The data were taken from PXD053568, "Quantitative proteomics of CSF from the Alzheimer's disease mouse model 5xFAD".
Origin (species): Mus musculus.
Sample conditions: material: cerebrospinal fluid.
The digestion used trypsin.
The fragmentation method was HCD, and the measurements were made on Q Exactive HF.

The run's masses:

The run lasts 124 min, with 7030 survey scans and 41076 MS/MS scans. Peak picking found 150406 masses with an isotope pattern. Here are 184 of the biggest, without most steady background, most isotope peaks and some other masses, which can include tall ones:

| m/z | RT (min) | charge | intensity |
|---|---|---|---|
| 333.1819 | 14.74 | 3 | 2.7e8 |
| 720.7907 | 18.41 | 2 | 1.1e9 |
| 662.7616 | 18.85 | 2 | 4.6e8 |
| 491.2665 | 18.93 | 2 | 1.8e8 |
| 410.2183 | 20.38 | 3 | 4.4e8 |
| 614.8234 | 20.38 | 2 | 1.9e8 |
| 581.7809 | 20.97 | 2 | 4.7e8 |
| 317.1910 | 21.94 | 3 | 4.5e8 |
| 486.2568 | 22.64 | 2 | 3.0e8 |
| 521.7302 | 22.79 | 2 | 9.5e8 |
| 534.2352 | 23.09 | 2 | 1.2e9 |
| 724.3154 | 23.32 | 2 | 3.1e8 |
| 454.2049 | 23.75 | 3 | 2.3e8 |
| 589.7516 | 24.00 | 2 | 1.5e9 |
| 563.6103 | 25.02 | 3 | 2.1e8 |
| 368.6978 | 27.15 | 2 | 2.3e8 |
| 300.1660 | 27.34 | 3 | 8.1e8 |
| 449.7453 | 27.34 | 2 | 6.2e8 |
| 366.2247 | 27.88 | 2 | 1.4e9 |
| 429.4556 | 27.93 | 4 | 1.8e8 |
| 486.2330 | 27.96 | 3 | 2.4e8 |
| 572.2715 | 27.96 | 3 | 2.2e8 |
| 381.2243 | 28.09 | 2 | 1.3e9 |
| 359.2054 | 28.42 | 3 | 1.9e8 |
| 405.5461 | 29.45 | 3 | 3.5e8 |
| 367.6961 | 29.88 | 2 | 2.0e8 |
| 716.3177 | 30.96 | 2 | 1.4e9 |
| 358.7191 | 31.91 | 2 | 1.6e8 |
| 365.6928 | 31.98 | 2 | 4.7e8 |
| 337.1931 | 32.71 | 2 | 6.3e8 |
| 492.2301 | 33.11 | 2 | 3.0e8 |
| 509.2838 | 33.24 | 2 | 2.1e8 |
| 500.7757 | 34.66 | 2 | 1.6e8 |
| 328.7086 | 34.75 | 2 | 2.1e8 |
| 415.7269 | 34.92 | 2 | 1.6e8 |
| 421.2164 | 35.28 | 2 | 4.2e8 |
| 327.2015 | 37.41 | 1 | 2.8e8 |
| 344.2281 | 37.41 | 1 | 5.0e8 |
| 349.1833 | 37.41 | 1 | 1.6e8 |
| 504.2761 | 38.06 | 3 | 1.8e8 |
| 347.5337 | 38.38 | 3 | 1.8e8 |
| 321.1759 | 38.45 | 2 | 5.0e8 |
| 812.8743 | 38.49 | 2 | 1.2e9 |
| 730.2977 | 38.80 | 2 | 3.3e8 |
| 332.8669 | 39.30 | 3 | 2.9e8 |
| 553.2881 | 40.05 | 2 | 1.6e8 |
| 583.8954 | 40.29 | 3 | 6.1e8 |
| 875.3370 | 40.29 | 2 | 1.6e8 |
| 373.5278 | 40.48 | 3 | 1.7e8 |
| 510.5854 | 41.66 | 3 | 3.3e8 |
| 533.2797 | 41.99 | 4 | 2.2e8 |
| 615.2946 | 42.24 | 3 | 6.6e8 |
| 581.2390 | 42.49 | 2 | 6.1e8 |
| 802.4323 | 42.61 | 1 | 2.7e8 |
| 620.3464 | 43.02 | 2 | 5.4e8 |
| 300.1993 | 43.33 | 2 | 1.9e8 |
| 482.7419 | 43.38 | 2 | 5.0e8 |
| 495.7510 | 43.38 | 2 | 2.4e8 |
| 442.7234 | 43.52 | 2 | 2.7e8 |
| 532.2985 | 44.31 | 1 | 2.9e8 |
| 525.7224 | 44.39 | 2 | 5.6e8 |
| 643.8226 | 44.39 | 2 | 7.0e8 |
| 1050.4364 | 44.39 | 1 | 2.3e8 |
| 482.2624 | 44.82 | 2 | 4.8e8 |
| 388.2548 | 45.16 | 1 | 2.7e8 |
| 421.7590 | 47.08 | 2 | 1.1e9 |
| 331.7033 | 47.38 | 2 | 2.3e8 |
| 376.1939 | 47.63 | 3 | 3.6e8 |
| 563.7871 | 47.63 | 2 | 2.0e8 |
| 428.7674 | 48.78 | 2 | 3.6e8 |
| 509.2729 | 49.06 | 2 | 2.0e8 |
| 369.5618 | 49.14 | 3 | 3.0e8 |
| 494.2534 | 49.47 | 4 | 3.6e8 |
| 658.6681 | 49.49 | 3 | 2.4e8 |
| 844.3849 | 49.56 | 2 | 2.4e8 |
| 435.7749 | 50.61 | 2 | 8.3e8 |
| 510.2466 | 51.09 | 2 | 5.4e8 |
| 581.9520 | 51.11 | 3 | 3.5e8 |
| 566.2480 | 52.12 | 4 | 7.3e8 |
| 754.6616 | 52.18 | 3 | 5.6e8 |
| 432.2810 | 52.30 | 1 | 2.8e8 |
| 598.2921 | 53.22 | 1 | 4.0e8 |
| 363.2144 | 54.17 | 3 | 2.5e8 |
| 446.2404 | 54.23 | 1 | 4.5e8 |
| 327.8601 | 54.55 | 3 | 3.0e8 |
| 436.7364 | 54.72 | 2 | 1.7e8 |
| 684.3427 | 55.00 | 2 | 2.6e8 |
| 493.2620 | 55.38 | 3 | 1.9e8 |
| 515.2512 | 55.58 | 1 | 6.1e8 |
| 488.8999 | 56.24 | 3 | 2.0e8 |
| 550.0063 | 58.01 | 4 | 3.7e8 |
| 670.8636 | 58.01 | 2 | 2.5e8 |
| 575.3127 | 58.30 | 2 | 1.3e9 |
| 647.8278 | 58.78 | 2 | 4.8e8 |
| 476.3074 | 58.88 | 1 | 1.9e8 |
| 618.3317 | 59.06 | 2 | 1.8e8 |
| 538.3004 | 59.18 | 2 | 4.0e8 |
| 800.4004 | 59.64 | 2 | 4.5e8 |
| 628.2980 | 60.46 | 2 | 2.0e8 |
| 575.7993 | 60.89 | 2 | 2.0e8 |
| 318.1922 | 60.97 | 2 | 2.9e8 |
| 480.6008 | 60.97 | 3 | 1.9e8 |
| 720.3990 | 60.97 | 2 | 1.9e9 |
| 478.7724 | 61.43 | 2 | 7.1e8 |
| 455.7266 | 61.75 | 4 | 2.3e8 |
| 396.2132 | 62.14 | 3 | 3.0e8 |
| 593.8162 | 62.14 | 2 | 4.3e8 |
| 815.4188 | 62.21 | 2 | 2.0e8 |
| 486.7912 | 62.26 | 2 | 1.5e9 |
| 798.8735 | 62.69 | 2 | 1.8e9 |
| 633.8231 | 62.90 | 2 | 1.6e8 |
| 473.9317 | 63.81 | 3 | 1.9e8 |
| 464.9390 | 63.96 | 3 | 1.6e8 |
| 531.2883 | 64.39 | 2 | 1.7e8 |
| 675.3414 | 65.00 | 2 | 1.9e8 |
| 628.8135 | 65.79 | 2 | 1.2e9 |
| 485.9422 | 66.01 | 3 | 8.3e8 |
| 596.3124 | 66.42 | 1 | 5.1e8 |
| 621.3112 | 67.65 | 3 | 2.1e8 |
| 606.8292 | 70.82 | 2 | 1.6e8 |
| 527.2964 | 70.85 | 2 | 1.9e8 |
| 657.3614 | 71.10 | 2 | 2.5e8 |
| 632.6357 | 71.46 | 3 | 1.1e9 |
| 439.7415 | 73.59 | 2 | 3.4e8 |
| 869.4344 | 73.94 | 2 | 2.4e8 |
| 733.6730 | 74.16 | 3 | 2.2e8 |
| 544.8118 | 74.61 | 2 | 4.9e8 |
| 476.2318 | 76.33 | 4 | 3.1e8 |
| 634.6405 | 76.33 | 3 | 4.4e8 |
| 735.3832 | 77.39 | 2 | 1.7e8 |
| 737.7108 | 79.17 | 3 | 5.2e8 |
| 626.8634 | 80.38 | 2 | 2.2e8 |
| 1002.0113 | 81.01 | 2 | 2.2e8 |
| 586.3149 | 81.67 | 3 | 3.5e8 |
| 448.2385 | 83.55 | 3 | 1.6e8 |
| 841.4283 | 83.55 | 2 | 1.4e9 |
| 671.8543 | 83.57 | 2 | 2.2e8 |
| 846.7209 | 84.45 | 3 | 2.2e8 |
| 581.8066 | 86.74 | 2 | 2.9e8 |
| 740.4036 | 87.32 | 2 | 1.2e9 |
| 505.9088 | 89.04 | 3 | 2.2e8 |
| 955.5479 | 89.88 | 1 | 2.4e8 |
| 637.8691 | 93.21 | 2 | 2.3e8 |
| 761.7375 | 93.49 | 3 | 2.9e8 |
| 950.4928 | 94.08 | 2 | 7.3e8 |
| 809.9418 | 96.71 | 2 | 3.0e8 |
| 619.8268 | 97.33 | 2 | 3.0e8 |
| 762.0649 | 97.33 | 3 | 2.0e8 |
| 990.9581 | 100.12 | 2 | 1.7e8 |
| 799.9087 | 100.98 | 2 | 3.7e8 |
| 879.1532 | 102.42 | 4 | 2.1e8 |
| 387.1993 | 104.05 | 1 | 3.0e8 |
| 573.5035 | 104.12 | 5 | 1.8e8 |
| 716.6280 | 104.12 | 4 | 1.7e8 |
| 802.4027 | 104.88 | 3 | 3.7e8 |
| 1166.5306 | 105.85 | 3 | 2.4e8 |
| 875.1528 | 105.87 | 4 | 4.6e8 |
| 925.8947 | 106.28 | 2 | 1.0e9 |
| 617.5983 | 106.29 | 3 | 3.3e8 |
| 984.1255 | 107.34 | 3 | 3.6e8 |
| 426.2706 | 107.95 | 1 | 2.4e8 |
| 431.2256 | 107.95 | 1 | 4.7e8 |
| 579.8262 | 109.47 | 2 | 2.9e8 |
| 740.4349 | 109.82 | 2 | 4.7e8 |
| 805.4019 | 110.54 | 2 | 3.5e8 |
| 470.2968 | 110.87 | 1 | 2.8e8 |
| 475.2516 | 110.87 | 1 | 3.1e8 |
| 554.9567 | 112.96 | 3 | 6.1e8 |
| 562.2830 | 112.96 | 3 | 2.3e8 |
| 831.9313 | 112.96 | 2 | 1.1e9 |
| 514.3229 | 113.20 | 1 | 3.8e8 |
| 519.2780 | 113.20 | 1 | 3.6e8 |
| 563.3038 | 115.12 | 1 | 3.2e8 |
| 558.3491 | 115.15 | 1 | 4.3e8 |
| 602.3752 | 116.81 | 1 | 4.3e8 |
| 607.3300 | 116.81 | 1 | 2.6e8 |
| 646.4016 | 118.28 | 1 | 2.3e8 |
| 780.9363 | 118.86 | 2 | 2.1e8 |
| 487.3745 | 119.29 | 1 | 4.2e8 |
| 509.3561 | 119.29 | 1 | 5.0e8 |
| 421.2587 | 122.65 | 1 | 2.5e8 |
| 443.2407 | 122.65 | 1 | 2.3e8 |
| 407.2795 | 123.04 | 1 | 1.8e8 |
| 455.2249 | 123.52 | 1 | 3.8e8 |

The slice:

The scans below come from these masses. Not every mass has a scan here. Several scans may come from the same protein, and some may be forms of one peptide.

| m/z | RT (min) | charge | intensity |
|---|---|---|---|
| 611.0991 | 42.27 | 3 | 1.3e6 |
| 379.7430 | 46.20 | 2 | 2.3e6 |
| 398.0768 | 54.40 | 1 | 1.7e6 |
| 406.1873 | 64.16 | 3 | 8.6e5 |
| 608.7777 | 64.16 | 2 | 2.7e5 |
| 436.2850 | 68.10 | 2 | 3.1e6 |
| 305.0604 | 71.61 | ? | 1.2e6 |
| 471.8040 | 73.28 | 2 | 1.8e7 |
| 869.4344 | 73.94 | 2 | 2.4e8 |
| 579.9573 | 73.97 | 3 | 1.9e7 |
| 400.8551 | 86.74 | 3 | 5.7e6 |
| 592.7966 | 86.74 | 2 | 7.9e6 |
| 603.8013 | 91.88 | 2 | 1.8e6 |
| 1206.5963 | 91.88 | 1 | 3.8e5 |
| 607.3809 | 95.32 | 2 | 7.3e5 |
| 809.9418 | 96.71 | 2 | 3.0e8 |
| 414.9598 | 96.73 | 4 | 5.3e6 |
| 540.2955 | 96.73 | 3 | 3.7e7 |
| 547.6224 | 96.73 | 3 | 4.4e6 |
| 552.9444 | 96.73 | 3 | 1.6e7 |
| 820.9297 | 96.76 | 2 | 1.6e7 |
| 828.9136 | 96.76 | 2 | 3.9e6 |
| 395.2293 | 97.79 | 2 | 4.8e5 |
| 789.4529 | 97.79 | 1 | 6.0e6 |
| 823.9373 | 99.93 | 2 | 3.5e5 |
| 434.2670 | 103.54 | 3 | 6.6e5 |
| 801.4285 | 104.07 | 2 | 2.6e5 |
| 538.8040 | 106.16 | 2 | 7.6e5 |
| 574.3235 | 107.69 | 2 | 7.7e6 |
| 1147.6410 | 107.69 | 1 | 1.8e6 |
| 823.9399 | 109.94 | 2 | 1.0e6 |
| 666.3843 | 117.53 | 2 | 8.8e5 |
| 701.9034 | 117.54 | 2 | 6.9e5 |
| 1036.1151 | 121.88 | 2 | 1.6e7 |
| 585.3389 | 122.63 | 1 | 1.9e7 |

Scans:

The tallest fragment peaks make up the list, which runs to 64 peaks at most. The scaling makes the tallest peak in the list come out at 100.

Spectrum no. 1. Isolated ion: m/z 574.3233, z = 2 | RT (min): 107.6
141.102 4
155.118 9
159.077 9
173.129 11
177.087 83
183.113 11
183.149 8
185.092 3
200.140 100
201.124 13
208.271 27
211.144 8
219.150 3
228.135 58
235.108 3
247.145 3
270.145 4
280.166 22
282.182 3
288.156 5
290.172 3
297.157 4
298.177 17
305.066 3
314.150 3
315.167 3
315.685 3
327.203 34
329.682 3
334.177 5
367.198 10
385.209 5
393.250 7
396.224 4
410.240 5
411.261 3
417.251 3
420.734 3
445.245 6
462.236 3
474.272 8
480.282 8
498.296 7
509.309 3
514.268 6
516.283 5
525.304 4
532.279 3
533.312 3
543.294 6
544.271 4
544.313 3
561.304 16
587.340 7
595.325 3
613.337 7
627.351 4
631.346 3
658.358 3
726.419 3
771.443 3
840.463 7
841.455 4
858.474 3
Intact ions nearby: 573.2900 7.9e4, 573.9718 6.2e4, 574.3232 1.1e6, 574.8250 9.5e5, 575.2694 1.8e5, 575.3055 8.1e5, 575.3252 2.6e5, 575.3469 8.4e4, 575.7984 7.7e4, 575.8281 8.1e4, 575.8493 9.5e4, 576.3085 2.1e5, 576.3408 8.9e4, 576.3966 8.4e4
Identified fragments:
ion	m/z
y2 +SA	177.087
y3 +I	290.172
y6 +PLS	587.340
b2 +NI	228.135
b3 +V	327.203
b4 +F	474.272
b5 +S	561.304
b6 +P	658.358
b7 +L	771.443
b8 +S	858.474
y2-H2O	159.077
b5-H2O	543.294
b8-H2O	840.463
a2	200.140
a5	533.312
internal LS-CO	173.129
internal LS-H2O	183.113
internal PL-CO	183.149
internal SP	185.092
internal LS	201.124
internal PL	211.144
internal VF-CO	219.150
internal FS	235.108
internal VF	247.145
internal SIS-H2O	270.145
internal SPL-H2O	280.166
internal SIS	288.156
internal SPL	298.177
internal VFS	334.177
internal SPLS	385.209
internal PLSI	411.261
internal FSPL	445.245
internal PLSIS	498.296
Possible sequences:
1. NIVFSPLSISA, very strong, 99%

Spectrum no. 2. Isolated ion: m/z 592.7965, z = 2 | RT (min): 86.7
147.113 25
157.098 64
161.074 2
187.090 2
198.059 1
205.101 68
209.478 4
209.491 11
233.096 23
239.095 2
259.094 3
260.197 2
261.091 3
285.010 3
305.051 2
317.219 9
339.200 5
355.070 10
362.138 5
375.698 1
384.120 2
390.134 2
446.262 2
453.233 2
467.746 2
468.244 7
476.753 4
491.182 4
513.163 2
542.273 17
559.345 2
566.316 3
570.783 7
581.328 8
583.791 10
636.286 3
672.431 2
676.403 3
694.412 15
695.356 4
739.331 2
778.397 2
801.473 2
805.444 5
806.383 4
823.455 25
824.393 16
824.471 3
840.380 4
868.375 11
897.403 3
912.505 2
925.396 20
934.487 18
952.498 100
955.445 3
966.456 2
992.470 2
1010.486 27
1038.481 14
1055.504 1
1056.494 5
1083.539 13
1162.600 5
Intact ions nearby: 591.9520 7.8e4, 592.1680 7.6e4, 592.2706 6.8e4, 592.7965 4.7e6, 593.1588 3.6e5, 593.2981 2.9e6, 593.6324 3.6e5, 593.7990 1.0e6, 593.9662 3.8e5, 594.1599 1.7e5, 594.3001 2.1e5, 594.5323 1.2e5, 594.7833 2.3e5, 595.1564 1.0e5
Identified fragments:
ion	m/z
y1 +K	147.113
y2 +L	260.197
y3 +G	317.219
y4 +E	446.262
y5 +L	559.345
y6 +I	672.431
y7 +E[Cation:Na]	823.455
y8 +E	952.498
y8++	476.753
y9 +M	1083.539
y9++	542.273
b2 +TM	233.096
b3 +E	362.138
b4 +E[Cation:Na]	513.163
b6 +IL	739.331
b7 +E	868.375
b8 +G	925.396
b9 +L	1038.481
y7-H2O	805.444
y8-H2O	934.487
y8-H2O++	467.746
y8-NH3++	468.244
a2	205.101
a7	840.380
a8	897.403
a9	1010.486
prec-H2O++	583.791
internal ME	261.091
Possible sequences:
1. TMEEILEGLK plus a sodium ion in place of a proton (+21.982 Da), site not determined, strong, 90%

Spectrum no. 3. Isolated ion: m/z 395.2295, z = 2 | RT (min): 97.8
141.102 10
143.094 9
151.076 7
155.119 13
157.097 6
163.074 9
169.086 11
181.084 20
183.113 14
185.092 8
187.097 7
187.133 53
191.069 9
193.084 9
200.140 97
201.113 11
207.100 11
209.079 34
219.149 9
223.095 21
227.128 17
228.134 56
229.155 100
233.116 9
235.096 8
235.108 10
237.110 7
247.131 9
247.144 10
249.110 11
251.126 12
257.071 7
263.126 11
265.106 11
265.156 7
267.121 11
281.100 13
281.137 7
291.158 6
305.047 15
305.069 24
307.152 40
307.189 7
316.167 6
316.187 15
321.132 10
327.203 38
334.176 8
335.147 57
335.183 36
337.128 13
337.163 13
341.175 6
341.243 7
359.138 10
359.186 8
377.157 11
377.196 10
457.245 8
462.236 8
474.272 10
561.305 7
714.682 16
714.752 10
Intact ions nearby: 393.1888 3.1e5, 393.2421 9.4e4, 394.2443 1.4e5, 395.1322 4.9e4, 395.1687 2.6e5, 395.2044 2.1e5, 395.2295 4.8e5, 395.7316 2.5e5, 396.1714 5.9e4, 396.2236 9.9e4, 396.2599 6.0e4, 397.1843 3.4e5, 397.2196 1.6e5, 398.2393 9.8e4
Compared with scan 1, the neutral mass is about 358.19 Da lighter. Recurring here: that scan's b2, b3, b4 and b5. Moved by the same mass: scan 1's y6 to 229.155 (y2 here).
Identified fragments:
ion	m/z
y2 +PL	229.155
y3 +S	316.187
b2 +NI	228.134
b3 +V	327.203
b4 +F	474.272
b5 +S	561.305
b4-NH3	457.245
a2	200.140
internal VFS-H2O	316.167
internal VFS	334.176
Possible sequences:
1. NIVFSPL, strong, 85%

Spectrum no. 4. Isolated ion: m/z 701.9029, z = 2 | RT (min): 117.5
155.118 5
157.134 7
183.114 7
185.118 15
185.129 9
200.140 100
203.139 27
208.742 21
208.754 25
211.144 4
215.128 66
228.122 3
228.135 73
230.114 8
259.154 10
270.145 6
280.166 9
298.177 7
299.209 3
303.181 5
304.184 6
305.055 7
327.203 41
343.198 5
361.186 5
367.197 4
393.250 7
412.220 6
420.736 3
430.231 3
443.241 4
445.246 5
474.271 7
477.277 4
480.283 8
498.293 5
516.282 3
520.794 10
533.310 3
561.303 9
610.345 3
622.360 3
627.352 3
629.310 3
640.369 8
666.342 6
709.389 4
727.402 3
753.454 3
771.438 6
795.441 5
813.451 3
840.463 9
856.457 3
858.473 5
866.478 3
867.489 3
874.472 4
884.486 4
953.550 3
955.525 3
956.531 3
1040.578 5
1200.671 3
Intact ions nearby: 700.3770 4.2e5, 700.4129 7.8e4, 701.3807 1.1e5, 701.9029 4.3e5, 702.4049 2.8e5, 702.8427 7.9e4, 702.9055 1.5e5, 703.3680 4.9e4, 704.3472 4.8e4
Against scan 1, this peptide measures about 255.16 Da heavier. Recurring here: scan 1's b2, b3, b4, b5, b7 and b8.
Identified fragments:
ion	m/z
y2 +LA	203.139
b2 +NI	228.135
b3 +V	327.203
b4 +F	474.271
b5 +S	561.303
b7 +PL	771.438
b8 +S	858.473
b12	1200.671
y2-H2O	185.129
b8-H2O	840.463
b9-H2O	953.550
b10-H2O	1040.578
a2	200.140
a3	299.209
a5	533.310
internal PL	211.144
internal SAA	230.114
internal SPL-H2O	280.166
internal SPL	298.177
internal ISAA	343.198
internal FSPL	445.246
internal PLSIS	498.293
Possible sequences:
1. NIVFSPLSISAALA, very strong, 99%

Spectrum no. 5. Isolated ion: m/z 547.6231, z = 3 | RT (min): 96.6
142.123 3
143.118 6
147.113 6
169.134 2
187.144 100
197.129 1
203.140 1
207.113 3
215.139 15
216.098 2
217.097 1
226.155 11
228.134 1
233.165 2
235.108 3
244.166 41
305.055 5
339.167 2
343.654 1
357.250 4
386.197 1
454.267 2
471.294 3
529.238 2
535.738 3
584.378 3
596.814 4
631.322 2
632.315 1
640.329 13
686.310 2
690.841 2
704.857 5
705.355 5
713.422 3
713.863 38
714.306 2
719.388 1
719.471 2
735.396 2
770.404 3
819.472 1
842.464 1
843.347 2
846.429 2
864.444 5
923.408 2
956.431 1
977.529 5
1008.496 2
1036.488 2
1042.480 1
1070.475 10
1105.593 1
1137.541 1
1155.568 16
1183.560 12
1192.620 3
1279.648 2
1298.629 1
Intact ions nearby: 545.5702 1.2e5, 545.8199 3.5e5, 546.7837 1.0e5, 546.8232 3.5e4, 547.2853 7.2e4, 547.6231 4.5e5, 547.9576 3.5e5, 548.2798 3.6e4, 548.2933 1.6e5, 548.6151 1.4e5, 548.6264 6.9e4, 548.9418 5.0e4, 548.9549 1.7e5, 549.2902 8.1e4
Identified fragments:
ion	m/z
y1 +K	147.113
y2 +P	244.166
y3 +L	357.250
y4 +N	471.294
y5 +L	584.378
y6 +E	713.422
y7 +E[Cation:Na]	864.444
y8 +I	977.529
y9 +Q	1105.593
y10 +S	1192.620
y10++	596.814
y11 +S	1279.648
y11++	640.329
y12++ +F	713.863
y13++ +L	770.404
b2 +TL	215.139
y2-H2O	226.155
y4-NH3	454.267
y7-H2O	846.429
y11-H2O++	631.322
y12-H2O++	704.857
y12-NH3++	705.355
b2-H2O	197.129
a2	187.144
internal FS-CO	207.113
internal SQ	216.098
internal FS-H2O	217.097
internal LN	228.134
internal FS	235.108
Possible sequences:
1. TLFSSQIEELNLPK with a sodium ion in place of a proton (+21.982 Da); the site is not settled, strong, 90%

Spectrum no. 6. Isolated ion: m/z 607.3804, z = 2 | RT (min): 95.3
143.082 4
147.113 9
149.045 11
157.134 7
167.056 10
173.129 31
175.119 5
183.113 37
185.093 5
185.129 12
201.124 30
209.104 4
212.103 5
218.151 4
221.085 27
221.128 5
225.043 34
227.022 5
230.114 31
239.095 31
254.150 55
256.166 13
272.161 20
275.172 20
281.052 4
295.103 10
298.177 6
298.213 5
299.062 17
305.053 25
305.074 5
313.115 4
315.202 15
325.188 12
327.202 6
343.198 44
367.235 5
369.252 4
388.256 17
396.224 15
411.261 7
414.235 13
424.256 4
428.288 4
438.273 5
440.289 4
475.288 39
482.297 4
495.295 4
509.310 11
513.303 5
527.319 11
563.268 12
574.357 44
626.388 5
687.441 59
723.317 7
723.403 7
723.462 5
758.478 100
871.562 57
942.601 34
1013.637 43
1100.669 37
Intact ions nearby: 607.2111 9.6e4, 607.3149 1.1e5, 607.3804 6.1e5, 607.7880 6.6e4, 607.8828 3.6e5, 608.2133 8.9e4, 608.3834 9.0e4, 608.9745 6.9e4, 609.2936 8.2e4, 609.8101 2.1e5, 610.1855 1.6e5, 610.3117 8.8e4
Identified fragments:
ion	m/z
y1 +K	147.113
y2 +A	218.151
y3 +G	275.172
y4 +L	388.256
y5 +S	475.288
y6 +V	574.357
y7 +L	687.441
y8 +A	758.478
y9 +L	871.562
y10 +A	942.601
y11 +A	1013.637
y12 +S	1100.669
b2 +IS	201.124
b3 +A	272.161
b4 +A	343.198
b6 +LA	527.319
b2-H2O	183.113
b3-H2O	254.150
b4-H2O	325.188
b5-H2O	438.273
b6-H2O	509.310
a2	173.129
a4	315.202
internal AA	143.082
internal AL-CO	157.134
internal AL	185.129
internal SAA-H2O	212.103
internal SAA	230.114
internal AAL	256.166
internal LAL	298.213
internal AALA	327.202
internal ALAL	369.252
Possible sequences:
1. ISAALALVSLGAK, weak, 50%
2. ISAALAIVSLGAK, weak, 50%
These differ only by I and L, which have the same mass.

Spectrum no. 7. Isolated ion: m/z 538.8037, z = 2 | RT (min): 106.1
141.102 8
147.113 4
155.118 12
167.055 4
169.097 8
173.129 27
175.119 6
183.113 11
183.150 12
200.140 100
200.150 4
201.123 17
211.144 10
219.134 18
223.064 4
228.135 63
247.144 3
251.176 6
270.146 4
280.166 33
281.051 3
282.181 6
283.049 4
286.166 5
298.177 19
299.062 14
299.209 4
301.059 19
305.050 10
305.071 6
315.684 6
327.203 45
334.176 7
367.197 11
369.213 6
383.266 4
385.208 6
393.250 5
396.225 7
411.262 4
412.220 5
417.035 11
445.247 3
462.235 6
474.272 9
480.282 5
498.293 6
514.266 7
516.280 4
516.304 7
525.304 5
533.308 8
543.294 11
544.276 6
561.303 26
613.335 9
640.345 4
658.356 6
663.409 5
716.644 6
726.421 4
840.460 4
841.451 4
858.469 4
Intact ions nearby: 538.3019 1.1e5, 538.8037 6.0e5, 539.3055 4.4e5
Relative to scan 1, this peptide measures about 71.04 Da lighter. Shared peaks include scan 1's b2, b3, b4, b5, b6 and b8. Moved by the same mass: scan 1's y3 to 219.134 (y2 here), y6 to 516.304 (y5 here).
Identified fragments:
ion	m/z
y2 +IS	219.134
y5 +PLS	516.304
b2 +NI	228.135
b3 +V	327.203
b4 +F	474.272
b5 +S	561.303
b6 +P	658.356
b8 +LS	858.469
y2-H2O	201.123
y5-H2O	498.293
b5-H2O	543.294
b5-NH3	544.276
b6-H2O	640.345
b8-H2O	840.460
b8-NH3	841.451
a2	200.140
a3	299.209
a5	533.308
internal PL-CO	183.150
internal PL	211.144
internal VF	247.144
internal SPL-H2O	280.166
internal SPL	298.177
internal VFS	334.176
internal SPLS	385.208
internal PLSI	411.262
internal FSPL	445.247
Possible sequences:
1. NIVFSPLSIS, very strong, 99%

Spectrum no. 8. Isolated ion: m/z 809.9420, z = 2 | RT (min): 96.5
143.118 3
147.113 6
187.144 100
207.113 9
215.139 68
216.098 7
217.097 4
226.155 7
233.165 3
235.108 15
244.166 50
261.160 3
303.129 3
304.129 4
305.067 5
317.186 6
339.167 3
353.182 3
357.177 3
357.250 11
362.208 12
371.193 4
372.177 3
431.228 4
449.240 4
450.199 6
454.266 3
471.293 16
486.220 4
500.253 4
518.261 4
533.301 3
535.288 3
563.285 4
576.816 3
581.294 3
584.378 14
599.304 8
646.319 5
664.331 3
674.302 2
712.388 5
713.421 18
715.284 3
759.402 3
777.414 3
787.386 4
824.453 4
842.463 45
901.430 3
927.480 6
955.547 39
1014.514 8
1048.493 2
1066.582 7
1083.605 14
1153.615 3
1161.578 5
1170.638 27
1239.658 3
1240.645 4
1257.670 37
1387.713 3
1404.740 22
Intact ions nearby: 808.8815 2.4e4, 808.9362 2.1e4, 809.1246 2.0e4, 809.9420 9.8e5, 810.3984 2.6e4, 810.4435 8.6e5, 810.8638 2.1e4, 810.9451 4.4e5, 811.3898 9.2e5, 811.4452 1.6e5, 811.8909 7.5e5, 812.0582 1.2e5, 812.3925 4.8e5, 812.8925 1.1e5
Relative to scan 5, this peptide measures about 21.98 Da lighter. The peaks in common include scan 5's b2, y1, y2, y3, y4, y5 and y6. Shifted by that mass: that scan's y7 to 842.463, y8 to 955.547, y9 to 1083.605, y10 to 1170.638, y11 to 1257.670.
Identified fragments:
ion	m/z
y1 +K	147.113
y2 +P	244.166
y3 +L	357.250
y4 +N	471.293
y5 +L	584.378
y6 +E	713.421
y7 +E	842.463
y8 +I	955.547
y9 +Q	1083.605
y10 +S	1170.638
y11 +S	1257.670
y12 +F	1404.740
b2 +TL	215.139
b3 +F	362.208
b4 +S	449.240
b6 +SQ	664.331
b7 +I	777.414
y2-H2O	226.155
y4-NH3	454.266
y7-H2O	824.453
y9-NH3	1066.582
y9-H2O++	533.301
y10-NH3	1153.615
y10-H2O++	576.816
y11-H2O	1239.658
y11-NH3	1240.645
y12-NH3	1387.713
b4-H2O	431.228
b5-H2O	518.261
b6-H2O	646.319
a2	187.144
internal FS-CO	207.113
internal SQ	216.098
internal FS-H2O	217.097
internal LF-CO	233.165
internal FS	235.108
internal LF	261.160
internal SSQ	303.129
internal ELN-H2O	339.167
internal QIE-H2O	353.182
internal ELN	357.177
internal QIE	371.193
internal IEE	372.177
internal FSSQ	450.199
internal EELN	486.220
Possible sequences:
1. TLFSSQIEELNLPK, very strong, 99%

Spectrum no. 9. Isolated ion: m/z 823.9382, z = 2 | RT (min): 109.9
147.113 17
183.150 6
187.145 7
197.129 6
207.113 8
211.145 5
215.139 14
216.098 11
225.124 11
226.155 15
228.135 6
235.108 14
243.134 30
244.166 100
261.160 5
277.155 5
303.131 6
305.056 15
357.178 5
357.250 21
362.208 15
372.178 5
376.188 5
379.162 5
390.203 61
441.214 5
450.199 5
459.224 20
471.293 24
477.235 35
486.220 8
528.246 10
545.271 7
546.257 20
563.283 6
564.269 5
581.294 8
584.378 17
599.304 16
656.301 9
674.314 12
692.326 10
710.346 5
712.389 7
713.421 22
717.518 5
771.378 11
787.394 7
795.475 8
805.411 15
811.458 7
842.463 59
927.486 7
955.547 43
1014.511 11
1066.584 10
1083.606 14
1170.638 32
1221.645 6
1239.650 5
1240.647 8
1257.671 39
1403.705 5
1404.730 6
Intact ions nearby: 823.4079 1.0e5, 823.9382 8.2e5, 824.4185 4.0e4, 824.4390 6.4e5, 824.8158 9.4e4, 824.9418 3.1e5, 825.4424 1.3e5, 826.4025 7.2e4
Against scan 8, this peptide measures about 27.99 Da heavier. Shared peaks include that scan's y5, y6, y7, y8, y9, y10, y11 and y12. Moved by the same mass: scan 8's b2 to 243.134, b3 to 390.203, b4 to 477.235, b6 to 692.326, b7 to 805.411.
Identified fragments:
ion	m/z
y1 +K	147.113
y2 +P	244.166
y3 +L	357.250
y4 +N	471.293
y5 +L	584.378
y6 +E	713.421
y7 +E	842.463
y8 +I	955.547
y9 +Q	1083.606
y10 +S	1170.638
y11 +S	1257.671
y12 +F	1404.730
b2 +[Formyl]-TL	243.134
b3 +F	390.203
b4 +S	477.235
b5 +S	564.269
b6 +Q	692.326
b7 +I	805.411
b12	1403.705
y2-H2O	226.155
y9-NH3	1066.584
y11-H2O	1239.650
y11-NH3	1240.647
b2-H2O	225.124
b4-H2O	459.224
b5-H2O	546.257
b6-H2O	674.314
b7-H2O	787.394
a2	215.139
a3	362.208
internal LP-CO	183.150
internal FS-CO	207.113
internal LP	211.145
internal SQ	216.098
internal LN	228.135
internal FS	235.108
internal LF	261.160
internal SSQ	303.131
internal ELN	357.178
internal IEE	372.178
internal FSSQ	450.199
internal EELN	486.220
Possible sequences:
1. [Formyl]-TLFSSQIEELNLPK, strong, 90%

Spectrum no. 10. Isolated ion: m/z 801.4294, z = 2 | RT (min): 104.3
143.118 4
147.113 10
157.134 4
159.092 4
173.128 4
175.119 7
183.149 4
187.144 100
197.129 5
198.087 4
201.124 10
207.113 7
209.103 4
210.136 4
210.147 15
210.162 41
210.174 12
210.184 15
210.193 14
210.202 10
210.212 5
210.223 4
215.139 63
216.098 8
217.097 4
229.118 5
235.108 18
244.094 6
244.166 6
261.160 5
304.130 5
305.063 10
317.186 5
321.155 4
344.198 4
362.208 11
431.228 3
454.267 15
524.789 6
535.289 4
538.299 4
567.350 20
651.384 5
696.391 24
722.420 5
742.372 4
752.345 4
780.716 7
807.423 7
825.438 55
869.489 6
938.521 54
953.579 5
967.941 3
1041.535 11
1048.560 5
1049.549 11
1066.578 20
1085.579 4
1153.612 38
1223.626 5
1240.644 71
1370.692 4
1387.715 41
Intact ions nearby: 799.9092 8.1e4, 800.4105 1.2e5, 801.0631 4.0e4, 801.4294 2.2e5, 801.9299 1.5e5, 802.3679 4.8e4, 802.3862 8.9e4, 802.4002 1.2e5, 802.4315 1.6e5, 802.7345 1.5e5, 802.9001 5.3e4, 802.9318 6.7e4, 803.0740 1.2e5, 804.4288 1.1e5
Relative to scan 8, this peptide measures about 17.03 Da lighter. Shared peaks include that scan's b2, b3, y1 and y2. Shifted by that mass: scan 8's y4 to 454.267, y5 to 567.350, y6 to 696.391, y7 to 825.438, y8 to 938.521.
Identified fragments:
ion	m/z
y1 +K	147.113
y2 +P	244.166
y4 +N[Ammonia-loss]L	454.267
y5 +L	567.350
y6 +E	696.391
y7 +E	825.438
y8 +I	938.521
y9 +Q	1066.578
y10 +S	1153.612
y11 +S	1240.644
y12 +F	1387.715
b2 +TL	215.139
b3 +F	362.208
y7-H2O	807.423
y9-H2O	1048.560
y9-NH3	1049.549
y9-H2O++	524.789
y11-NH3	1223.626
y12-NH3	1370.692
b2-H2O	197.129
b3-H2O	344.198
b4-H2O	431.228
a2	187.144
internal SQ-H2O	198.087
internal FS-CO	207.113
internal SQ	216.098
internal FS-H2O	217.097
internal FS	235.108
internal LF	261.160
Possible sequences:
1. TLFSSQIEELN[Ammonia-loss]LPK, moderate, 75%

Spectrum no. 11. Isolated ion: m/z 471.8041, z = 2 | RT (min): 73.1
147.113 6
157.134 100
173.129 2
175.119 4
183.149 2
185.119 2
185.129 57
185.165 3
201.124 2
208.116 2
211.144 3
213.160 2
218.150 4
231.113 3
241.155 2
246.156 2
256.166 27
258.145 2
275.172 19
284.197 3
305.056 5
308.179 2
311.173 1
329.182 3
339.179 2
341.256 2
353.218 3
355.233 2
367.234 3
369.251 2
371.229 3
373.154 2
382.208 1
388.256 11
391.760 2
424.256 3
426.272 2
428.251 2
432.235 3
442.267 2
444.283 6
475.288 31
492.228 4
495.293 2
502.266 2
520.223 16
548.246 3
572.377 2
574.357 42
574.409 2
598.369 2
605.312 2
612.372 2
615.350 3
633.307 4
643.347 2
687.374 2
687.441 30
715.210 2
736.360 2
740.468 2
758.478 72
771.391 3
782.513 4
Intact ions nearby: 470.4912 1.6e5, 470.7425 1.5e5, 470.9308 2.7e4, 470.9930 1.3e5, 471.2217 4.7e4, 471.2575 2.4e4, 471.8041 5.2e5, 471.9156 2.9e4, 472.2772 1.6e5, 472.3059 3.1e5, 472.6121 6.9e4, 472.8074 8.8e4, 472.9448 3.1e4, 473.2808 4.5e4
Identified fragments:
ion	m/z
y1 +K	147.113
y2 +A	218.150
y3 +G	275.172
y4 +L	388.256
y5 +S	475.288
y6 +V	574.357
y7 +L	687.441
y8 +A	758.478
b2 +AL	185.129
b3 +A	256.166
b4 +L	369.251
y2-NH3	201.124
y3-NH3	258.145
y4-NH3	371.229
y8-H2O	740.468
a2	157.134
a4	341.256
internal LV-CO	185.165
internal LV	213.160
internal ALV	284.197
internal SLGA	329.182
Possible sequences:
1. ALALVSLGAK, weak, 50%
2. ALAIVSLGAK, weak, 50%
These differ only by I and L, which have the same mass.

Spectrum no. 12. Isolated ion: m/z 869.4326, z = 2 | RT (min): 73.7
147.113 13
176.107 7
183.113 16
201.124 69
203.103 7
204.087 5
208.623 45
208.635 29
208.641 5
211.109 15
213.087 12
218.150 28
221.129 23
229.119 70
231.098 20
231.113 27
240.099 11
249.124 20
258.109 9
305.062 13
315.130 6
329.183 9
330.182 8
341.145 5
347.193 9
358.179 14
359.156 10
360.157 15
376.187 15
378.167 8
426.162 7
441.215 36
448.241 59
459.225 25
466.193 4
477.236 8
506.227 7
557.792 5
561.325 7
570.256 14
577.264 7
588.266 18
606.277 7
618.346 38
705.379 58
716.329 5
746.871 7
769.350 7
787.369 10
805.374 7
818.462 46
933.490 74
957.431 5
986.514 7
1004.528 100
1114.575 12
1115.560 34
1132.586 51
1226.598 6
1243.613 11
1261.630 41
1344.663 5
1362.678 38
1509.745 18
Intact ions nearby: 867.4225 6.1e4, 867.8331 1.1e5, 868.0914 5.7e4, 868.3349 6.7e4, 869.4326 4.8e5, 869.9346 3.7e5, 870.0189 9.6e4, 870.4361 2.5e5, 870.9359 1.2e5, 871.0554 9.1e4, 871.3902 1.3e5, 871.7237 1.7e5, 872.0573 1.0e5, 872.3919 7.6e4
Identified fragments:
ion	m/z
y1 +K	147.113
y2 +A	218.150
y3 +E	347.193
y4 +T	448.241
y5 +I	561.325
y6 +G	618.346
y7 +S	705.379
y8 +L	818.462
y9 +D	933.490
y10 +A	1004.528
y11 +Q	1132.586
y12 +E	1261.630
y13 +T	1362.678
y14 +F	1509.745
b2 +EV	229.119
b3 +F	376.187
b4 +T	477.236
b5 +E	606.277
b7 +QA	805.374
y3-H2O	329.183
y10-H2O	986.514
y11-H2O	1114.575
y11-NH3	1115.560
y11-H2O++	557.792
y12-H2O	1243.613
y13-H2O	1344.663
b2-H2O	211.109
b3-H2O	358.179
b4-H2O	459.225
b5-H2O	588.266
b6-H2O	716.329
b7-H2O	787.369
a2	201.124
internal TE-CO	203.103
internal TE-H2O	213.087
internal FT-CO	221.129
internal TE	231.098
internal FT-H2O	231.113
internal EQ-H2O	240.099
internal FT	249.124
internal EQ	258.109
internal QAD	315.130
internal TEQ-H2O	341.145
internal TEQ	359.156
internal FTE-H2O	360.157
internal FTE	378.167
internal FTEQ	506.227
Possible sequences:
1. EVFTEQADLSGITEAK, very strong, 99%

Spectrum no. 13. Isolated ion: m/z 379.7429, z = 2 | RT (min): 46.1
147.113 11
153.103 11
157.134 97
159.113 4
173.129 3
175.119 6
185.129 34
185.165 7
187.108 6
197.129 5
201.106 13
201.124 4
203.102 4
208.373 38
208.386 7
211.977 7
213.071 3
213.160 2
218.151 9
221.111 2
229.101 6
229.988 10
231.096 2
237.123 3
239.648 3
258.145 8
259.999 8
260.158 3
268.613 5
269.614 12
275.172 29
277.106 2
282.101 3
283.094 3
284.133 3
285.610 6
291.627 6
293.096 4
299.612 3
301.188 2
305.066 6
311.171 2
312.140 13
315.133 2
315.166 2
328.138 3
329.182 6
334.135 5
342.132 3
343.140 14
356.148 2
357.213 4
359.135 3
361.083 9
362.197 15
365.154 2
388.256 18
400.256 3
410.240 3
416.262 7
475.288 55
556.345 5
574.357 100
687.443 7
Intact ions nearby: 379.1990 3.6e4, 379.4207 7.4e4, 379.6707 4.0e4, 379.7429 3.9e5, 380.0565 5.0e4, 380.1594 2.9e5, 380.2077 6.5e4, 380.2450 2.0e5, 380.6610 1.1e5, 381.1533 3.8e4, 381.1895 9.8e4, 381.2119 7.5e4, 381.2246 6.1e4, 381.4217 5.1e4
Identified fragments:
ion	m/z
y1 +K	147.113
y2 +A	218.151
y3 +G	275.172
y4 +L	388.256
y5 +S	475.288
y6 +V	574.357
y7 +L	687.443
b2 +AL	185.129
y2-NH3	201.124
y3-NH3	258.145
y6-H2O	556.345
a2	157.134
internal VS-CO	159.113
internal LV-CO	185.165
internal VS	187.108
internal LV	213.160
internal SLGA	329.182
internal VSLG	357.213
Possible sequences:
1. ALVSLGAK, weak, 50%
2. AIVSLGAK, weak, 50%
These differ only by I and L, which have the same mass.

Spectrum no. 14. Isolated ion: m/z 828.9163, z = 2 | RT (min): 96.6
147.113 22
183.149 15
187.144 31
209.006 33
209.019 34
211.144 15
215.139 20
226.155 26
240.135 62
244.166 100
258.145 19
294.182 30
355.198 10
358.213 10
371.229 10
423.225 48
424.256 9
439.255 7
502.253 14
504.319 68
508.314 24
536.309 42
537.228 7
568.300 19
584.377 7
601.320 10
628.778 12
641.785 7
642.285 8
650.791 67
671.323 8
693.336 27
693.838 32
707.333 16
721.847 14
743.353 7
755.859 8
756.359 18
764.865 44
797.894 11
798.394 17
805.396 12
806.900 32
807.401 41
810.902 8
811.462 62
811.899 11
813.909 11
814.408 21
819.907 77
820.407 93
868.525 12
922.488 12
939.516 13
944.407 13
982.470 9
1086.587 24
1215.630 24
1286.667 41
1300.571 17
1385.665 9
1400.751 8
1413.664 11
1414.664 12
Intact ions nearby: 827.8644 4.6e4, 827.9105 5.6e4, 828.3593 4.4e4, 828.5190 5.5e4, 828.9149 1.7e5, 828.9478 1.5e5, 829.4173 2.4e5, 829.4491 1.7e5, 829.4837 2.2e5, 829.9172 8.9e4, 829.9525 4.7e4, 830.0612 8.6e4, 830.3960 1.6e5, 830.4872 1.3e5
Identified fragments:
ion	m/z
y1 +K	147.113
y2 +P	244.166
y5 +LNL	584.377
y12++	721.847
b2 +TL	215.139
b8	944.407
b11 +ELN	1300.571
b12 +L	1413.664
y2-H2O	226.155
a2	187.144
a12	1385.665
prec-H2O++	819.907
prec-NH3++	820.407
b12 iso1	1414.664
Possible sequences:
1. TLFSSQIEELNLPK plus a potassium ion in place of a proton (+37.956 Da), site not determined, very weak, 30%

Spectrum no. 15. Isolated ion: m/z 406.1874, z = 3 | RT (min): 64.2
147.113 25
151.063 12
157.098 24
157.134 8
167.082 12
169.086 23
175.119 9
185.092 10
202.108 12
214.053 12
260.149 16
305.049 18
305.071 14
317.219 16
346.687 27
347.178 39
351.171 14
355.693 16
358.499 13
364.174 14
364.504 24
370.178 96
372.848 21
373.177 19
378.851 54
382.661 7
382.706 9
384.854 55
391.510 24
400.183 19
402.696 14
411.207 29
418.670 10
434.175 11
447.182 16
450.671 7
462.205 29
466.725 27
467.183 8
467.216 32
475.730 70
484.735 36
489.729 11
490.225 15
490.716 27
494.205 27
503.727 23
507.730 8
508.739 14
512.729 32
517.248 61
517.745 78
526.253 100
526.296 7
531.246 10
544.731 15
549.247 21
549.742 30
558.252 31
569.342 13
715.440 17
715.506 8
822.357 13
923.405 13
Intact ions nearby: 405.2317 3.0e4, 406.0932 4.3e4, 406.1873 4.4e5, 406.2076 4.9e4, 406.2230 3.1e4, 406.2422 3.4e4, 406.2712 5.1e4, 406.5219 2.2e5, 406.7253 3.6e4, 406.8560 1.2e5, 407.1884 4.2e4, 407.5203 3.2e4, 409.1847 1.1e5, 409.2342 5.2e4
Relative to scan 2, the neutral mass is about 31.96 Da heavier. The peaks in common include that scan's y1 and y3. Moved by the same mass, divided by the ion's charge: that scan's y9++ to 558.252.
Identified fragments:
ion	m/z
y1 +K	147.113
y3 +GL	317.219
y6++ +ILE[Cation:Ca]	355.693
y8++ +EE	484.735
y9++ +M[Oxidation]	558.252
y4-NH3	467.183
y6-H2O++	346.687
y6-NH3++	347.178
y7-H2O++	411.207
y8-H2O++	475.730
y9-CH4SO++	526.253
y9-H2O++	549.247
y9-NH3++	549.742
b2-CH4SO	185.092
prec-CH4SO+++	384.854
prec-H2O+++	400.183
Possible sequences:
1. TM[Oxidation]EEILEGLK and a calcium ion in place of two protons (+37.947 Da), position not fixed by the fragments, strong, 90%

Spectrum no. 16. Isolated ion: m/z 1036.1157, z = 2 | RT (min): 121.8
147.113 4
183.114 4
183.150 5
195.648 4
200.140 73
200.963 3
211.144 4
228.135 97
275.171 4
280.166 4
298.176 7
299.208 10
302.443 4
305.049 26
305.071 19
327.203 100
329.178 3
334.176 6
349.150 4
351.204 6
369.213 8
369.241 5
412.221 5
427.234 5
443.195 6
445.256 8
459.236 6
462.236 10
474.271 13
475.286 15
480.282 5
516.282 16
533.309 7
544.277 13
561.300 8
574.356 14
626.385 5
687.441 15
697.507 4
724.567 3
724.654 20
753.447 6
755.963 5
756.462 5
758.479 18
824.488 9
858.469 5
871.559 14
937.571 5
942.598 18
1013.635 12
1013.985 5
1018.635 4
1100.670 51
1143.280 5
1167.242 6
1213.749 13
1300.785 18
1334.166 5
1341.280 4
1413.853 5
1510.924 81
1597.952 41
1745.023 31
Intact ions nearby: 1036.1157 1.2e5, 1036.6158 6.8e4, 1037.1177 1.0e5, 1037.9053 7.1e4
Relative to scan 4, the neutral mass is about 668.43 Da heavier. Recurring here: scan 4's b2, b3, b4, b5 and b8. Moved by the same mass: scan 4's y2 to 871.559 (y9 here).
Identified fragments:
ion	m/z
y1 +K	147.113
y3 +GA	275.171
y5 +SL	475.286
y6 +V	574.356
y7 +L	687.441
y8 +A	758.479
y9 +L	871.559
y10 +A	942.598
y11 +A	1013.635
y12 +S	1100.670
y13 +I	1213.749
y14 +S	1300.785
y15 +L	1413.853
y16 +P	1510.924
y16++	755.963
y17 +S	1597.952
y18 +F	1745.023
b2 +NI	228.135
b3 +V	327.203
b4 +F	474.271
b5 +S	561.300
b8 +PLS	858.469
b5-NH3	544.277
a2	200.140
a3	299.208
a5	533.309
internal PL-CO	183.150
internal PL	211.144
internal SPL-H2O	280.166
internal SPL	298.176
internal VFS	334.176
y16++ iso1	756.462
Possible sequences:
1. NIVFSPLSISAALALVSLGAK, moderate, 70%
2. NIVFSPLSISAALAIVSLGAK, very weak, 30%
These differ only by I and L, which have the same mass.

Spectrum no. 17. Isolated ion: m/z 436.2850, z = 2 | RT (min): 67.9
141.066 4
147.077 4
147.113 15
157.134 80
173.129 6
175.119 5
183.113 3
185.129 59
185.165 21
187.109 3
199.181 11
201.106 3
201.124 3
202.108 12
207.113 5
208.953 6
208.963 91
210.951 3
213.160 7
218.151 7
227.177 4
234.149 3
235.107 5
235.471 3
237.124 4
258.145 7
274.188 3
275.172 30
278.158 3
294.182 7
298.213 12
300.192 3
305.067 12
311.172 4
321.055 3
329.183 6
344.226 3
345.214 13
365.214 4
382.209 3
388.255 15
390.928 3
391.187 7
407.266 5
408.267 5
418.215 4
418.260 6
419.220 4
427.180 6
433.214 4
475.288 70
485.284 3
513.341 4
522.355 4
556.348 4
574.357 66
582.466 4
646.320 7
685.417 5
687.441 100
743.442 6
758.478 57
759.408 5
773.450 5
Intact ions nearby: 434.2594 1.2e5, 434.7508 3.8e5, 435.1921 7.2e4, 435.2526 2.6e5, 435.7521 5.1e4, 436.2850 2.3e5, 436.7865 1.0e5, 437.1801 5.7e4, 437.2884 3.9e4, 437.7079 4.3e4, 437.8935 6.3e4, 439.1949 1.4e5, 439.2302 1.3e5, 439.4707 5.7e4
Identified fragments:
ion	m/z
y1 +K	147.113
y2 +A	218.151
y3 +G	275.172
y4 +L	388.255
y5 +S	475.288
y6 +V	574.357
y7 +L	687.441
y7++	344.226
y8 +A	758.478
b2 +LA	185.129
b3 +L	298.213
y2-NH3	201.124
y3-NH3	258.145
y6-H2O	556.348
a2	157.134
internal LV-CO	185.165
internal VS	187.109
internal LV	213.160
internal LVS	300.192
internal SLGA	329.183
Possible sequences:
1. LALVSLGAK, weak, 50%
2. LAIVSLGAK, weak, 50%
These differ only by I and L, which have the same mass.

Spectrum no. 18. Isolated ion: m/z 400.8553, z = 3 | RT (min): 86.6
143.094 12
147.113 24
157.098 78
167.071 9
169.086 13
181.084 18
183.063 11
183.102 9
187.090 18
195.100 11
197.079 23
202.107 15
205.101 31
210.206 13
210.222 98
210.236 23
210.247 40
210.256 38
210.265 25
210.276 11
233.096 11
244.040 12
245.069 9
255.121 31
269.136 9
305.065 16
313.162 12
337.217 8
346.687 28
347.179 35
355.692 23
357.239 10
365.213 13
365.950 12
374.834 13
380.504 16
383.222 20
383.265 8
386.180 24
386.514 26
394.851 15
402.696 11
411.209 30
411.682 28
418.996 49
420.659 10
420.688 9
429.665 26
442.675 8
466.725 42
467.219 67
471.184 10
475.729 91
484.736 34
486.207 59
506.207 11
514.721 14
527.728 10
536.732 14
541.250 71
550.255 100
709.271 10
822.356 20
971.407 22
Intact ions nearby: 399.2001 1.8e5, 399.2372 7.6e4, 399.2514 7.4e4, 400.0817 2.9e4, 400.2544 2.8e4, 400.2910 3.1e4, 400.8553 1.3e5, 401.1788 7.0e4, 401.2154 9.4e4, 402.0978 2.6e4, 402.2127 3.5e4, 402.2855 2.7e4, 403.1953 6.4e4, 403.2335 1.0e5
Identified fragments: none made
Possible sequences: unidentified

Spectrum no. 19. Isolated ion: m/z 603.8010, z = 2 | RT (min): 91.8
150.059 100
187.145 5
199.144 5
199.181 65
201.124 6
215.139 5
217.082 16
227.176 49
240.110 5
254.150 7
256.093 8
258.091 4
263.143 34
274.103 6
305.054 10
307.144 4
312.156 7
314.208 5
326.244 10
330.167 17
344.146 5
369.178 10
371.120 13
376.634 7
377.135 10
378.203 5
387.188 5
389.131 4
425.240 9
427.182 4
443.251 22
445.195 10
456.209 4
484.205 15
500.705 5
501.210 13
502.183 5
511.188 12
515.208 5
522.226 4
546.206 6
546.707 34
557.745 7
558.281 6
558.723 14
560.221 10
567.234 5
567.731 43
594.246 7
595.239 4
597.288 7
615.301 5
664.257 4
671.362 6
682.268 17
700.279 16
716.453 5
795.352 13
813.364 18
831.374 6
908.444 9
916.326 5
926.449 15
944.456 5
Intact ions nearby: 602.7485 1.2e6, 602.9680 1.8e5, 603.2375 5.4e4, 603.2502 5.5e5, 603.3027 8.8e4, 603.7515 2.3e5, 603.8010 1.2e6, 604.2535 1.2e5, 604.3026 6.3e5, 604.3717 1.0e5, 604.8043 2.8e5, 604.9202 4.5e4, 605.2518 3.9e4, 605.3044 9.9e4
Identified fragments:
ion	m/z
y1 +M	150.059
y2 +L	263.143
b2 +LI	227.176
b3 +S	314.208
b4 +E	443.251
b6 +LD	671.362
b9 +DGT	944.456
b4-H2O	425.240
b9-H2O	926.449
a2	199.181
internal DGT-H2O	256.093
internal DGT	274.103
internal ISE-H2O	312.156
internal ISE	330.167
internal LDD	344.146
internal DGTL	387.188
internal DDGT	389.131
internal SELD	445.195
Possible sequences:
1. LISELDDGTLM, very strong, 99%

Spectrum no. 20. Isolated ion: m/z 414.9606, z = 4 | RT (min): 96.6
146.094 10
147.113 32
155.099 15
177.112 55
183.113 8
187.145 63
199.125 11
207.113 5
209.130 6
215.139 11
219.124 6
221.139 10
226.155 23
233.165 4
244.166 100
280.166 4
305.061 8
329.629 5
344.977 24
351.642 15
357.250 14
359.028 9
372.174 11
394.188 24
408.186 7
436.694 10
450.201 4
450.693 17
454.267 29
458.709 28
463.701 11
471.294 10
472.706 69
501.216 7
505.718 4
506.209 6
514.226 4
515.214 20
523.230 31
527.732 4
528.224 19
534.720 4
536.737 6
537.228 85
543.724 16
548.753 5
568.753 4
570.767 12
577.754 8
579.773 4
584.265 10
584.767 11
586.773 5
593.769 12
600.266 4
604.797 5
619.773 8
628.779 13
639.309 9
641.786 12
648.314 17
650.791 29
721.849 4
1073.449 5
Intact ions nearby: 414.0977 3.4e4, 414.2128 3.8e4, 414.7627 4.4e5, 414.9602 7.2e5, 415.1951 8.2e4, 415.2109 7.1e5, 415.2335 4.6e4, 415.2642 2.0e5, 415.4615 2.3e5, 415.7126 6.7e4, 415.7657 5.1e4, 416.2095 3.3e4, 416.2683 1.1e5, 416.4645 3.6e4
Against scan 8, the neutral mass is about 37.94 Da heavier. The peaks in common include that scan's b2, y1, y2, y3 and y4.
Identified fragments:
ion	m/z
y1 +K	147.113
y2 +P	244.166
y3 +L	357.250
y4 +N	471.294
y10++	604.797
y11++ +S	648.314
y12++ +F	721.849
b2 +TL	215.139
b9	1073.449
y2-H2O	226.155
y4-NH3	454.267
y11-H2O++	639.309
a2	187.145
internal FSSQ	450.201
Possible sequences:
1. TLFSSQIEELNLPK with a calcium ion in place of two protons (+37.947 Da) (unlocalised), strong, 90%

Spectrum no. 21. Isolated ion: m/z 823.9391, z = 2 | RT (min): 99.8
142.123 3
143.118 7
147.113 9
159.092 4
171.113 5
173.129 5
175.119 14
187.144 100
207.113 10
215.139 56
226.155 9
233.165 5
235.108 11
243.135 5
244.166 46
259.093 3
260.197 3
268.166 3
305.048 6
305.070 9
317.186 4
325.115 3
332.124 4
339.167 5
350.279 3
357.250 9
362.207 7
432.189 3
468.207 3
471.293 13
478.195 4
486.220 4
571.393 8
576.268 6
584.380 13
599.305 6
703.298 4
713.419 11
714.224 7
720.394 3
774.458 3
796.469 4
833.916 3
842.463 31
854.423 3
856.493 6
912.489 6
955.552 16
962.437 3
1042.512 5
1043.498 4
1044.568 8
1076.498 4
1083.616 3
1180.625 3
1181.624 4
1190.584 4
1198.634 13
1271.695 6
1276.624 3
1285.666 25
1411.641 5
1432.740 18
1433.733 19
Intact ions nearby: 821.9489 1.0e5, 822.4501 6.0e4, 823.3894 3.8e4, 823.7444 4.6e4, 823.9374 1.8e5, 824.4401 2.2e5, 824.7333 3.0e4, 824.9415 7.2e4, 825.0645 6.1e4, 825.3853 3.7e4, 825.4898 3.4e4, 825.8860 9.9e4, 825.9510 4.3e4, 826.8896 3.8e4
Same precursor as scan 9, but 10 min earlier. A modification may sit on another residue here, which would move the fragments between the two sites. Shared peaks include that scan's y2, y3, y4, y5, y6, y7, y8 and y9.
Identified fragments:
ion	m/z
y1 +K	147.113
y2 +P	244.166
y3 +L	357.250
y4 +N	471.293
y5 +L	584.380
y6 +E	713.419
y7 +E	842.463
y8 +I	955.552
y9 +Q	1083.616
y10 +S[Formyl]	1198.634
y11 +S	1285.666
y12 +F	1432.740
b2 +TL	215.139
b3 +F	362.207
y2-H2O	226.155
y10-H2O	1180.625
a2	187.144
internal FS-CO	207.113
internal FS	235.108
internal IE	243.135
internal EE	259.093
internal FSS[Formyl]Q	478.195
internal S[Formyl]QIE	486.220
y10-H2O iso1	1181.624
y12 iso1	1433.733
Possible sequences:
1. TLFSS[Formyl]QIEELNLPK, strong, 90%

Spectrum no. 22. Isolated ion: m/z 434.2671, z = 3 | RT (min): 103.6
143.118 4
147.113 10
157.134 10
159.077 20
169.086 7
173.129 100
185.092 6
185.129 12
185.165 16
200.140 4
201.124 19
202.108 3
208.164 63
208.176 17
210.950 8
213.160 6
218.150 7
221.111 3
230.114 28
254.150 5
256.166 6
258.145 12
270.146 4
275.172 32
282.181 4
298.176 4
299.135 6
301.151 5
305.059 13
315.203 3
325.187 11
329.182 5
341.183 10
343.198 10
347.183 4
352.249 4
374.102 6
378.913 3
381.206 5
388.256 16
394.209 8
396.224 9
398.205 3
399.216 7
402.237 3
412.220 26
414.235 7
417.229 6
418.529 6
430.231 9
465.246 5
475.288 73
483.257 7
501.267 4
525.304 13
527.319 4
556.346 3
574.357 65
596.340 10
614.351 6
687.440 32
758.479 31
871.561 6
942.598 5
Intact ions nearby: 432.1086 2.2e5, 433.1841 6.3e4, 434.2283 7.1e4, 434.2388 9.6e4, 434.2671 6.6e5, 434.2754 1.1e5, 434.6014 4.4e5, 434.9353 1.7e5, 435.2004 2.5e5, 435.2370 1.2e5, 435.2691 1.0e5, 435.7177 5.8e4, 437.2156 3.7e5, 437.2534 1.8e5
Identified fragments:
ion	m/z
y1 +K	147.113
y2 +A	218.150
y3 +G	275.172
y4 +L	388.256
y5 +S	475.288
y6 +V	574.357
y7 +L	687.440
y8 +A	758.479
y9 +L	871.561
y10 +A	942.598
b2 +SI	201.124
b5 +SAA	430.231
b7 +LA	614.351
y2-H2O	200.140
y3-NH3	258.145
y6-H2O	556.346
b3-H2O	270.146
b4-H2O	341.183
b5-H2O	412.220
b6-H2O	525.304
b7-H2O	596.340
a2	173.129
a5	402.237
internal AL-CO	157.134
internal SA	159.077
internal AL	185.129
internal LV-CO	185.165
internal LV	213.160
internal SAA	230.114
internal AAL	256.166
internal SLGA	329.182
internal ISAA	343.198
Possible sequences:
1. SISAALALVSLGAK, weak, 50%
2. SISAALAIVSLGAK, weak, 50%
These differ only by I and L, which have the same mass.

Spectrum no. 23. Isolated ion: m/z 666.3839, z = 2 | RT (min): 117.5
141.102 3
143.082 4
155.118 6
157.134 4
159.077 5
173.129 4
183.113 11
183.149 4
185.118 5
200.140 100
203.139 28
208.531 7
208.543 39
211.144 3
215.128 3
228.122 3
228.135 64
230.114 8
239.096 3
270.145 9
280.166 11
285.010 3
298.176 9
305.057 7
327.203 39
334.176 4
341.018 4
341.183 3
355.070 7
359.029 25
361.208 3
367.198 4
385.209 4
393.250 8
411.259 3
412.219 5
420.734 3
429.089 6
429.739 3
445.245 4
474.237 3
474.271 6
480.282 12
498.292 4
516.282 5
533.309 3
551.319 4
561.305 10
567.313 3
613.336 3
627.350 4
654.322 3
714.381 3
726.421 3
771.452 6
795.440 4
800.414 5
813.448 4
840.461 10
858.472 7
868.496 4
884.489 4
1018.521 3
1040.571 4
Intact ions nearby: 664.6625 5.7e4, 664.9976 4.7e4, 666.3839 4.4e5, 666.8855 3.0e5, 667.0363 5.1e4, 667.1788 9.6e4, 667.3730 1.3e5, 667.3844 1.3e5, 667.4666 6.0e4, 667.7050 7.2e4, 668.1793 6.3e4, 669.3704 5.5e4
Relative to scan 4, the neutral mass is about 71.04 Da lighter. The two peak together, so the shorter may have broken off the longer in the ion source. Recurring here: scan 4's b2, b3, b4, b5 and b8.
Identified fragments:
ion	m/z
y2 +AL	203.139
y4 +SA	361.208
b2 +NI	228.135
b3 +V	327.203
b4 +F	474.271
b5 +S	561.305
b8 +PLS	858.472
b8-H2O	840.461
b10-H2O	1040.571
a2	200.140
a5	533.309
internal AA	143.082
internal SA	159.077
internal PL-CO	183.149
internal PL	211.144
internal SAA	230.114
internal SPL-H2O	280.166
internal SPL	298.176
internal VFS	334.176
internal SPLS	385.209
internal PLSI	411.259
internal FSPL	445.245
internal PLSIS	498.292
Possible sequences:
1. NIVFSPLSISAAL, very strong, 99%

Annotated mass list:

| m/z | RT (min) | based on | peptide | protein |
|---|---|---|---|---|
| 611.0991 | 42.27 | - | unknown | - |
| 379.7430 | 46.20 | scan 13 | ALVSLGAK (I or L uncertain) | Serpina3k (or a close relative) |
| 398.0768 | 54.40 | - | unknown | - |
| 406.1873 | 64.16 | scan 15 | TM[Oxidation]EEILEGLK with a calcium ion in place of two protons (+37.947 Da); the site is not settled | Serpina3k |
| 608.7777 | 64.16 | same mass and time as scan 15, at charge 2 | TM[Oxidation]EEILEGLK plus a calcium ion in place of two protons (+37.947 Da), site not determined | Serpina3k |
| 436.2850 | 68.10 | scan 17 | LALVSLGAK (I or L uncertain) | Serpina3k (or a close relative) |
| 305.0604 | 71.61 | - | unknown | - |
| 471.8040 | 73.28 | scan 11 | ALALVSLGAK (I or L uncertain) | Serpina3k (or a close relative) |
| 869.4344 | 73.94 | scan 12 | EVFTEQADLSGITEAK | a variant or close relative of Serpina3k |
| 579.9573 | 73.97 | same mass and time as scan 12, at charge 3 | EVFTEQADLSGITEAK | a variant or close relative of Serpina3k |
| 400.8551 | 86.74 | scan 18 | unknown | - |
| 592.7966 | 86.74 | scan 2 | TMEEILEGLK, carrying a sodium ion in place of a proton (+21.982 Da) at an undetermined site | Serpina3k |
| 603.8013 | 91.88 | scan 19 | LISELDDGTLM | a variant or close relative of Serpina3k |
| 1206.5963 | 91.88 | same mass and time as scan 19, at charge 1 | LISELDDGTLM | a variant or close relative of Serpina3k |
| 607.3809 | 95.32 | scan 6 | ISAALALVSLGAK (I or L uncertain) | Serpina3k (or a close relative) |
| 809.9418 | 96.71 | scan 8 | TLFSSQIEELNLPK | a variant or close relative of Serpina3k |
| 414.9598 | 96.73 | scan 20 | TLFSSQIEELNLPK plus a calcium ion in place of two protons (+37.947 Da), site not determined | a variant or close relative of Serpina3k |
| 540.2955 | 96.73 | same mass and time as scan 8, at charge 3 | TLFSSQIEELNLPK | a variant or close relative of Serpina3k |
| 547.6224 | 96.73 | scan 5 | TLFSSQIEELNLPK and a sodium ion in place of a proton (+21.982 Da), position not fixed by the fragments | a variant or close relative of Serpina3k |
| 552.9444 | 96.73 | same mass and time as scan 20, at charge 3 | TLFSSQIEELNLPK plus a calcium ion in place of two protons (+37.947 Da), site not determined | a variant or close relative of Serpina3k |
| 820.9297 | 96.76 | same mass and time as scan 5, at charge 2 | TLFSSQIEELNLPK plus a sodium ion in place of a proton (+21.982 Da), site not determined | a variant or close relative of Serpina3k |
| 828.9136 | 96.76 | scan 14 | TLFSSQIEELNLPK plus a potassium ion in place of a proton (+37.956 Da), site not determined (only a guess) | a variant or close relative of Serpina3k, if the peptide is right |
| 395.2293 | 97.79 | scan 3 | NIVFSPL | Serpina3k (or a close relative) |
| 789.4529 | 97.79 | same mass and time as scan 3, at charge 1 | NIVFSPL | Serpina3k (or a close relative) |
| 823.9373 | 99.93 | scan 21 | TLFSS[Formyl]QIEELNLPK | a variant or close relative of Serpina3k |
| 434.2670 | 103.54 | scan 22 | SISAALALVSLGAK (I or L uncertain) | Serpina3k (or a close relative) |
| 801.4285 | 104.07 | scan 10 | TLFSSQIEELN[Ammonia-loss]LPK (uncertain) | a variant or close relative of Serpina3k, if the peptide is right |
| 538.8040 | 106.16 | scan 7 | NIVFSPLSIS | Serpina3k (or a close relative) |
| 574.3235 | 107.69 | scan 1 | NIVFSPLSISA | Serpina3k (or a close relative) |
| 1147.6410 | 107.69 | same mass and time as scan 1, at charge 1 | NIVFSPLSISA | Serpina3k (or a close relative) |
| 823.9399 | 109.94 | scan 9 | [Formyl]-TLFSSQIEELNLPK | a variant or close relative of Serpina3k |
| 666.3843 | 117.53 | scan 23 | NIVFSPLSISAAL | Serpina3k (or a close relative) |
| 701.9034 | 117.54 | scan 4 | NIVFSPLSISAALA | Serpina3k (or a close relative) |
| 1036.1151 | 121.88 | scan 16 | NIVFSPLSISAALALVSLGAK (I or L uncertain) | Serpina3k (or a close relative) |
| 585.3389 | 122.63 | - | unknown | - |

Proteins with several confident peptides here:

- Scans 1, 2, 3, 4, 5, 6, 7, 8, 9, 11, 12, 13, 15, 16, 17, 19, 20, 21, 22 and 23: 15 peptides of Serine protease inhibitor A3K (Serpina3k, P07759) or of its close relatives. Scans 10 and 14 may belong here too.